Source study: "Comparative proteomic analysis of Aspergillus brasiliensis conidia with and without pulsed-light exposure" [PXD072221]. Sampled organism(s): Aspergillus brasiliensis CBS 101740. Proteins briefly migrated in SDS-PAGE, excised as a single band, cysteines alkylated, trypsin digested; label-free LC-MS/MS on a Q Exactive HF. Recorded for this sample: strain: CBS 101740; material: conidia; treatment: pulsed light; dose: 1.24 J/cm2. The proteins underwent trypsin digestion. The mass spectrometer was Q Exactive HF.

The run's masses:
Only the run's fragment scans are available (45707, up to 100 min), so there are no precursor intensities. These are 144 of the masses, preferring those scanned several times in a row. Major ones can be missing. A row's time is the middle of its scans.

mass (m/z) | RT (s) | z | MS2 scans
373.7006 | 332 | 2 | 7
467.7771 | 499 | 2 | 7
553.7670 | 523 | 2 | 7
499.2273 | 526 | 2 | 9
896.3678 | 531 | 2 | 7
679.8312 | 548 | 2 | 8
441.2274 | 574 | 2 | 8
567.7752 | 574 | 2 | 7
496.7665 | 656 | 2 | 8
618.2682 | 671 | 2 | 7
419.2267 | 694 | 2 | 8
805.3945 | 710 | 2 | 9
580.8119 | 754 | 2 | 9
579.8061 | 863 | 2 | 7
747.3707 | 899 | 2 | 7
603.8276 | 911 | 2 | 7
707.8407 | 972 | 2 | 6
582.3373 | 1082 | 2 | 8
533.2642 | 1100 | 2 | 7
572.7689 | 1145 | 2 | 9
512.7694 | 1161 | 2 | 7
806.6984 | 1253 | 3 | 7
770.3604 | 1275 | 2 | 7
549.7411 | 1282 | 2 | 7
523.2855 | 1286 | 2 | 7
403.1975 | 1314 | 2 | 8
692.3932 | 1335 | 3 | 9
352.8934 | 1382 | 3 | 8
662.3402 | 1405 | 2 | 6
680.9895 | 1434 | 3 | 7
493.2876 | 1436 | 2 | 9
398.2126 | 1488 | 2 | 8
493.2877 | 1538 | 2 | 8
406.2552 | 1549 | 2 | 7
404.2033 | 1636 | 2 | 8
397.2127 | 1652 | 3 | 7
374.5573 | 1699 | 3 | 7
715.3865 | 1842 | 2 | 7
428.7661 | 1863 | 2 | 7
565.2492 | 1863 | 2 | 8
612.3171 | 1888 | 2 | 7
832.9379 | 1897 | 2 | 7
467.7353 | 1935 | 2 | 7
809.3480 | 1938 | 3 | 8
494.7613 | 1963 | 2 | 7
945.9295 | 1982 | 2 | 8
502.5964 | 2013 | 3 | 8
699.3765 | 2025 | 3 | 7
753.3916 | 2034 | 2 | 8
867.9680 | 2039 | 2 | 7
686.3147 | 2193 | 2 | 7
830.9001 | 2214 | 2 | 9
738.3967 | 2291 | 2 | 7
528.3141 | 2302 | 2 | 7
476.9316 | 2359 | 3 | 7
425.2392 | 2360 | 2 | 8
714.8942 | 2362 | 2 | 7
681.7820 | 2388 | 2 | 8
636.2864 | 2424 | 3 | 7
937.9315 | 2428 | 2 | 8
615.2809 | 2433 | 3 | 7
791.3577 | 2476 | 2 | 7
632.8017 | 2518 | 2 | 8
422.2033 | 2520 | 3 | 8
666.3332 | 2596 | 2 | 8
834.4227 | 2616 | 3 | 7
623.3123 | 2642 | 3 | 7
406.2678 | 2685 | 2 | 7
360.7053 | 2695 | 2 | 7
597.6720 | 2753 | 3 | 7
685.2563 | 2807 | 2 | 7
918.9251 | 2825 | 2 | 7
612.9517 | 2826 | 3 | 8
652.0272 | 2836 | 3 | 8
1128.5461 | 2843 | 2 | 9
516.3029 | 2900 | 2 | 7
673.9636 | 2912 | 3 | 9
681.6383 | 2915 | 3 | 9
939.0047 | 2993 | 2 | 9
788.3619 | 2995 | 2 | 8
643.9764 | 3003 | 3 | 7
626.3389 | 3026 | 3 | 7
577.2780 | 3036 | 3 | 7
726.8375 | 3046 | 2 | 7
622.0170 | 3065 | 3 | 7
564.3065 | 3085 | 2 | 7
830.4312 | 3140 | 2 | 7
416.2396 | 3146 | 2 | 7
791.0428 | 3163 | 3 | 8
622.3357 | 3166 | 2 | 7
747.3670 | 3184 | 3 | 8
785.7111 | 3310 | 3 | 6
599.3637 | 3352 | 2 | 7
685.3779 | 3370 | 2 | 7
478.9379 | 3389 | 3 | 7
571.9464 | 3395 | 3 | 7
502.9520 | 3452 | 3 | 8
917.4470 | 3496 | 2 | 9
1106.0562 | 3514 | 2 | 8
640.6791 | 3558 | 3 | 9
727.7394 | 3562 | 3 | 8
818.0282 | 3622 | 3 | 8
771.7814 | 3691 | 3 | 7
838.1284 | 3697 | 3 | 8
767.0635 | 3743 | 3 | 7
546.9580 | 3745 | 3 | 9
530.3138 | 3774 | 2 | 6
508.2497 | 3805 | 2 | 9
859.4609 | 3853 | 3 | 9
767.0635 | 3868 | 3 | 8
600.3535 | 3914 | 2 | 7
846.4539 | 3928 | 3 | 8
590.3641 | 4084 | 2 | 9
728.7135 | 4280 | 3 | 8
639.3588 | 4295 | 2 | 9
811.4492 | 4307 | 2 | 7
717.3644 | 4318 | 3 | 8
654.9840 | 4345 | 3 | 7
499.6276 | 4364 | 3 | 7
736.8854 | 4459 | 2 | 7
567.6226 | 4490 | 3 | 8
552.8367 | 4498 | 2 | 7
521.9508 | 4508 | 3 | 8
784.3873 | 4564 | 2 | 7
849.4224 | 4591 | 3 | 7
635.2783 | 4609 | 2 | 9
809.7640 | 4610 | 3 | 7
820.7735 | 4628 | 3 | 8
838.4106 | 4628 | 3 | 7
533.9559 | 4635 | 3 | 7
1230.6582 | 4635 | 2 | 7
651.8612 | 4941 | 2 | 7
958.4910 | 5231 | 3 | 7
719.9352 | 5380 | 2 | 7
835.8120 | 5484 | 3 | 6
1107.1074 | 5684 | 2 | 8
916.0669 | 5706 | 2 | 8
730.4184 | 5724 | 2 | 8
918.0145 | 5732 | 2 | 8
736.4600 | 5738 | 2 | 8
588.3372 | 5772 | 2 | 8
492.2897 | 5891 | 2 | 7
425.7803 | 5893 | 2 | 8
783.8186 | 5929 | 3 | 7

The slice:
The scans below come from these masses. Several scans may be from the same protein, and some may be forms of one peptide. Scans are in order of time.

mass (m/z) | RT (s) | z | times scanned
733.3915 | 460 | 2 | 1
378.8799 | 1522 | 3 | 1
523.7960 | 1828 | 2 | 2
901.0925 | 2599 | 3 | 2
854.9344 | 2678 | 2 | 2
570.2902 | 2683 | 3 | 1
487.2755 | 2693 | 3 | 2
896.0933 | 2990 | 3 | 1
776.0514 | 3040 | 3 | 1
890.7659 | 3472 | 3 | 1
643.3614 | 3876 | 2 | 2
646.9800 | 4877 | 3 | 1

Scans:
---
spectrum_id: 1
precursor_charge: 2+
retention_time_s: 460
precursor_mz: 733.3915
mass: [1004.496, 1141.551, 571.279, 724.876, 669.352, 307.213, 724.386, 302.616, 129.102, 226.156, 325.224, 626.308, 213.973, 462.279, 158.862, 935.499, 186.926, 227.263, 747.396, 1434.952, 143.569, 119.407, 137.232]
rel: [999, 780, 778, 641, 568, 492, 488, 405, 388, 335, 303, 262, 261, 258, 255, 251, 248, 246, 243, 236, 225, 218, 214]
Best hit: KPVHGEASVEGVTR
Confidence: good
From: FFD box profile domain-containing protein (ASPBRDRAFT_194609, A0A1L9UPZ4)
Ion assignments: 1004.496 (y10), 1141.551 (y11), 571.279 (y11 2+), 724.876 (p-NH3 2+), 669.352 (y13 2+), 307.213 (b3-H2O), 724.386 (p-H2O 2+), 226.156 (b2), 325.224 (b3), 462.279 (b4), 747.396 (y7)

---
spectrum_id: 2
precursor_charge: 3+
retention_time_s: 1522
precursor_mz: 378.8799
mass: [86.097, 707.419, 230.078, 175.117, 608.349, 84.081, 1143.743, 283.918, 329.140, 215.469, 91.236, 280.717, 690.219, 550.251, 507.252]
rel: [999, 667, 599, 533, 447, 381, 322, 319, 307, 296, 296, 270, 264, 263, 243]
Best hit: VDNVVASFKR
Confidence: good
From: 2,3-bisphosphoglycerate-independent phosphoglycerate mutase (ASPBRDRAFT_125061, A0A1L9UK64)
Ion assignments: 707.419 (y6), 175.117 (y1), 608.349 (y5), 84.081 (imm(K-NH3)), 329.140 (b3)

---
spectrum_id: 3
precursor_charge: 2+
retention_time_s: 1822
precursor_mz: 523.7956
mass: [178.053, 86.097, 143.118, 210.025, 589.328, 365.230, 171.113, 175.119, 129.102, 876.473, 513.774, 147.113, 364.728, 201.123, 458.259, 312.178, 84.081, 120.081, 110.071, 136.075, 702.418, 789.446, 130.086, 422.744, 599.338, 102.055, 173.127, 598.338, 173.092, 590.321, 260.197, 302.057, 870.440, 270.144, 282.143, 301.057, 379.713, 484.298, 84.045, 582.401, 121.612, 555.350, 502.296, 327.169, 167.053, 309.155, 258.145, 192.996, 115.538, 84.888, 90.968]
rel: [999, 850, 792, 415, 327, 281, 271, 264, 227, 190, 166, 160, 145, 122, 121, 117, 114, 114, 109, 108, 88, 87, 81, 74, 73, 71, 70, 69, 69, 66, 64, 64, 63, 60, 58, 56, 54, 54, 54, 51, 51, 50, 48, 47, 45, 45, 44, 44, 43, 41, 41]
Best hit: GLSSISNQIK
Confidence: firm
From: Acetyltransferase component of pyruvate dehydrogenase complex (ASPBRDRAFT_42030, A0A1L9UKU3)
Ion assignments: 86.097 (imm(L/I)), 143.118 (a2), 589.328 (y5), 171.113 (b2), 129.102 (y1-H2O), 876.473 (y8), 147.113 (y1), 201.123 (int(LS)), 458.259 (b5), 84.081 (imm(K-NH3)), 702.418 (y6), 789.446 (y7), 130.086 (y1-NH3), 173.127 (int(LS-CO)), 260.197 (y2), 84.045 (imm(Q-NH3)), 502.296 (y4), 327.169 (b4-H2O), 258.145 (b3)

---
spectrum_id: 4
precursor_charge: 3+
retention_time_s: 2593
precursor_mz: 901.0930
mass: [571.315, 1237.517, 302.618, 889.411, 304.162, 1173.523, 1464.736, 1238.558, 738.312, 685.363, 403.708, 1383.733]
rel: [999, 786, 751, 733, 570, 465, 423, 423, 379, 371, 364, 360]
Best hit: LKPEEYQGGTFTISNM[Oxidation]GM[Oxidation]NPAVER
Confidence: tentative
From: Acetyltransferase component of pyruvate dehydrogenase complex (ASPBRDRAFT_42030, A0A1L9UKU3), if the peptide is right
Ion assignments: 571.315 (y5), 1237.517 (y11), 889.411 (y8), 304.162 (y2), 1173.523 (y21-NH3 2+), 1464.736 (b13), 685.363 (y6)

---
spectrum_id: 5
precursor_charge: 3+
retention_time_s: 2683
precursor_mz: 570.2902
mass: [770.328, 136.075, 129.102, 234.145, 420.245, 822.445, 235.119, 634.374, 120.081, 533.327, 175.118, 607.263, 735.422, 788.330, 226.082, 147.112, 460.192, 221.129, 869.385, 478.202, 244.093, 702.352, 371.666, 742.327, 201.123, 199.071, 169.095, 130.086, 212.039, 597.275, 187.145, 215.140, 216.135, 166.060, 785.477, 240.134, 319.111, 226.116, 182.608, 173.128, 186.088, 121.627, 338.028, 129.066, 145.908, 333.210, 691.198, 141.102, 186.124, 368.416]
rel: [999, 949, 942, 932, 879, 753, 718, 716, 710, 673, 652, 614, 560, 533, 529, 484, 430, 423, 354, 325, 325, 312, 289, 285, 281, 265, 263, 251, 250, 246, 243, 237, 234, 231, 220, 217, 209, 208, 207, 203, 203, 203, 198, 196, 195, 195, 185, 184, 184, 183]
Best hit: ENPHFYVSTTLSVSK
Confidence: firm
From: Acetyltransferase component of pyruvate dehydrogenase complex (ASPBRDRAFT_42030, A0A1L9UKU3)
Ion assignments: 770.328 (b6-H2O), 136.075 (imm(Y)), 129.102 (y1-H2O), 234.145 (y2), 420.245 (y4), 822.445 (y8), 235.119 (int(PH)), 634.374 (y6), 120.081 (imm(F)), 533.327 (y5), 607.263 (b5-H2O), 735.422 (y7), 788.330 (b6), 226.082 (b2-H2O), 147.112 (y1), 460.192 (b4-H2O), 869.385 (b7-H2O), 478.202 (b4), 244.093 (b2), 201.123 (int(LS)), 130.086 (y1-NH3), 187.145 (int(TL-CO)), 215.140 (int(TL)), 216.135 (y2-H2O), 173.128 (int(LS-CO)), 333.210 (y3)

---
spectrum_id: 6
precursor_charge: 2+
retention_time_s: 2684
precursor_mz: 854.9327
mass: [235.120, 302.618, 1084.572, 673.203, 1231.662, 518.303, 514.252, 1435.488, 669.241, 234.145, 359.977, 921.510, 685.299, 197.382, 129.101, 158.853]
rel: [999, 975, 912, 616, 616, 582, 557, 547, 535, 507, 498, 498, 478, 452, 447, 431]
Best hit: ENPHFYVSTTLSVSK
Confidence: good
From: Acetyltransferase component of pyruvate dehydrogenase complex (ASPBRDRAFT_42030, A0A1L9UKU3)
Ion assignments: 1084.572 (y10), 1231.662 (y11), 234.145 (y2), 921.510 (y9), 129.101 (y1-H2O)

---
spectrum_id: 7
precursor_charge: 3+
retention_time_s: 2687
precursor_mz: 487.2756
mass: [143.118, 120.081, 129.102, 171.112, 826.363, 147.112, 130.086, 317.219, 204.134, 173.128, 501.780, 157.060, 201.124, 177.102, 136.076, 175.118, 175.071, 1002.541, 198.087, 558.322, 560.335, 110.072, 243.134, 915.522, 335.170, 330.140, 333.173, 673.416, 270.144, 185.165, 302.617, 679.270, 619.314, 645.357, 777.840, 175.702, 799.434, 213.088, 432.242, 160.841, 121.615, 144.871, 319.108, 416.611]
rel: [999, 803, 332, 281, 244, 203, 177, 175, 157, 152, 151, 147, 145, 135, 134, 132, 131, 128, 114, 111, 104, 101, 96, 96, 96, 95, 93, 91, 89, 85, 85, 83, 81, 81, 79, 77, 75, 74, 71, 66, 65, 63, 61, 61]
Against scan 3, the neutral mass is about 413.23 Da heavier. Shared peaks include that scan's b2 and y1. Moved by the same mass: that scan's y2 to 673.416 (y6 here), y4 to 915.522 (y8 here), y5 to 1002.541 (y9 here).
Best hit: GLSSISNQIKDLGK
Confidence: firm
From: Acetyltransferase component of pyruvate dehydrogenase complex (ASPBRDRAFT_42030, A0A1L9UKU3)
Ion assignments: 143.118 (a2), 129.102 (y1-H2O), 171.112 (b2), 147.112 (y1), 130.086 (y1-NH3), 317.219 (y3), 204.134 (y2), 173.128 (int(LS-CO)), 501.780 (y9 2+), 157.060 (int(SS-H2O)), 201.124 (int(LS)), 175.071 (int(SS)), 1002.541 (y9), 558.322 (y10 2+), 560.335 (y5), 915.522 (y8), 330.140 (int(SNQ)), 673.416 (y6), 645.357 (y12 2+), 432.242 (y4)

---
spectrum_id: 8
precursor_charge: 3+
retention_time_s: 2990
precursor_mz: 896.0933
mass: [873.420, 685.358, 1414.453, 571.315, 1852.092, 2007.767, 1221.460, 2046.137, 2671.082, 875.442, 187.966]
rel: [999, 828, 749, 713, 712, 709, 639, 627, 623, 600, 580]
Best hit: LKPEEYQGGTFTISNM[Oxidation]GMNPAVER picked at isotope +1
Confidence: tentative
From: Acetyltransferase component of pyruvate dehydrogenase complex (ASPBRDRAFT_42030, A0A1L9UKU3), if the peptide is right
Ion assignments: 873.420 (y8), 685.358 (y6), 571.315 (y5)

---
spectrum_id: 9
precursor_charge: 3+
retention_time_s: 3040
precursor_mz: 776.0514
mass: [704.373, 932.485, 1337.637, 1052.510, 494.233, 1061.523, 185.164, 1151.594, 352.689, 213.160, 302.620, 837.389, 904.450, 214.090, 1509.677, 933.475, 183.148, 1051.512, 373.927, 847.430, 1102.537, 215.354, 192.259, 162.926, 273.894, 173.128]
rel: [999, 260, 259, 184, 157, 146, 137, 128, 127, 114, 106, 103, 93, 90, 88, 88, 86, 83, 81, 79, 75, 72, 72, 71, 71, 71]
Best hit: YKPSASAAAGPTYEDIPLTSMR
Confidence: good
From: Acetyltransferase component of pyruvate dehydrogenase complex (ASPBRDRAFT_42030, A0A1L9UKU3)
Ion assignments: 704.373 (y6), 932.485 (y8), 494.233 (y4), 1061.523 (y9), 352.689 (y6 2+), 904.450 (b10), 1509.677 (b15), 847.430 (b9), 1102.537 (b12)

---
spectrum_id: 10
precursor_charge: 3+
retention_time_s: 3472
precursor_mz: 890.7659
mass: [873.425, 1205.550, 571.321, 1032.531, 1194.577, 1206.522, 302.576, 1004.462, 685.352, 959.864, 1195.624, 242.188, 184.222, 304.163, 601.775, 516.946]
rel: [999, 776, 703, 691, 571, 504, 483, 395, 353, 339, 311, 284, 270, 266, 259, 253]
Best hit: LKPEEYQGGTFTISNMGMNPAVER picked at isotope +1
Confidence: good
From: Acetyltransferase component of pyruvate dehydrogenase complex (ASPBRDRAFT_42030, A0A1L9UKU3)
Ion assignments: 873.425 (y8), 1205.550 (y11), 571.321 (y5), 1004.462 (y9), 685.352 (y6), 242.188 (b2), 304.163 (y2)

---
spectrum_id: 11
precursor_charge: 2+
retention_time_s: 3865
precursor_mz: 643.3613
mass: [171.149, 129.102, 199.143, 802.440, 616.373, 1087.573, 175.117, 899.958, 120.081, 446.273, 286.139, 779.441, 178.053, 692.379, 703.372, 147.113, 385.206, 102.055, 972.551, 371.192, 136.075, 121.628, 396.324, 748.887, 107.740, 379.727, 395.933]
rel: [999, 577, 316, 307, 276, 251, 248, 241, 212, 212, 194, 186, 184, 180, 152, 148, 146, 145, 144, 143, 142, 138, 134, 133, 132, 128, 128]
Best hit: VVDGIVGAEWIK
Confidence: firm
From: Acetyltransferase component of pyruvate dehydrogenase complex (ASPBRDRAFT_42030, A0A1L9UKU3)
Ion assignments: 171.149 (a2), 129.102 (y1-H2O), 199.143 (b2), 802.440 (y7), 1087.573 (y10), 446.273 (y3), 286.139 (int(DGI)), 703.372 (y6), 147.113 (y1), 385.206 (int(VDGI)), 102.055 (imm(E)), 972.551 (y9), 371.192 (b4)

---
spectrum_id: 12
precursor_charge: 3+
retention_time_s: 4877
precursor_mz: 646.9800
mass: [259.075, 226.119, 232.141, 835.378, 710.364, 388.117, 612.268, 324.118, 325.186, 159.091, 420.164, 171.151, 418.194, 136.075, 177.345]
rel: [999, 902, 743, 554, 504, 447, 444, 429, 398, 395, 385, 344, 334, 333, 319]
Best hit: EM[Oxidation]EIPQVFIHFFGDGR picked at isotope +1
Confidence: tentative
From: 2,3-bisphosphoglycerate-independent phosphoglycerate mutase (ASPBRDRAFT_125061, A0A1L9UK64), if the peptide is right
Ion assignments: 259.075 (b2-H2O), 226.119 (int(PQ)), 232.141 (y2), 835.378 (y7), 710.364 (y12 2+), 388.117 (b3-H2O), 325.186 (int(PQV)), 418.194 (y7 2+)

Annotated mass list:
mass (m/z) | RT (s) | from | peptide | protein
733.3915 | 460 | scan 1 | KPVHGEASVEGVTR | FFD box profile domain-containing protein (A0A1L9UPZ4)
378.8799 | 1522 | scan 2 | VDNVVASFKR | 2,3-bisphosphoglycerate-independent phosphoglycerate mutase (A0A1L9UK64)
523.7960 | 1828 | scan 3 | GLSSISNQIK | Acetyltransferase component of pyruvate dehydrogenase complex (A0A1L9UKU3)
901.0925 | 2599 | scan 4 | LKPEEYQGGTFTISNM[Oxidation]GM[Oxidation]NPAVER (uncertain) | Acetyltransferase component of pyruvate dehydrogenase complex (A0A1L9UKU3), if the peptide is right
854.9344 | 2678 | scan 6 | ENPHFYVSTTLSVSK | Acetyltransferase component of pyruvate dehydrogenase complex (A0A1L9UKU3)
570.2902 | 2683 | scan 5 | ENPHFYVSTTLSVSK | Acetyltransferase component of pyruvate dehydrogenase complex (A0A1L9UKU3)
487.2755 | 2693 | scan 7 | GLSSISNQIKDLGK | Acetyltransferase component of pyruvate dehydrogenase complex (A0A1L9UKU3)
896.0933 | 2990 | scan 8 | LKPEEYQGGTFTISNM[Oxidation]GMNPAVER picked at isotope +1 (uncertain) | Acetyltransferase component of pyruvate dehydrogenase complex (A0A1L9UKU3), if the peptide is right
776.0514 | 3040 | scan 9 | YKPSASAAAGPTYEDIPLTSMR | Acetyltransferase component of pyruvate dehydrogenase complex (A0A1L9UKU3)
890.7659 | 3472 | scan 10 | LKPEEYQGGTFTISNMGMNPAVER picked at isotope +1 | Acetyltransferase component of pyruvate dehydrogenase complex (A0A1L9UKU3)
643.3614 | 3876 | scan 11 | VVDGIVGAEWIK | Acetyltransferase component of pyruvate dehydrogenase complex (A0A1L9UKU3)
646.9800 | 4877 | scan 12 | EM[Oxidation]EIPQVFIHFFGDGR picked at isotope +1 (uncertain) | 2,3-bisphosphoglycerate-independent phosphoglycerate mutase (A0A1L9UK64), if the peptide is right

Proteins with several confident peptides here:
- Scans 3, 5, 6, 7, 9, 10 and 11: 6 peptides of Acetyltransferase component of pyruvate dehydrogenase complex (ASPBRDRAFT_42030, A0A1L9UKU3). These scans cover residues 237-258, 271-285, 366-379, 386-409 and 458-469 of its 483 residues. Scans 4 and 8 may belong here too.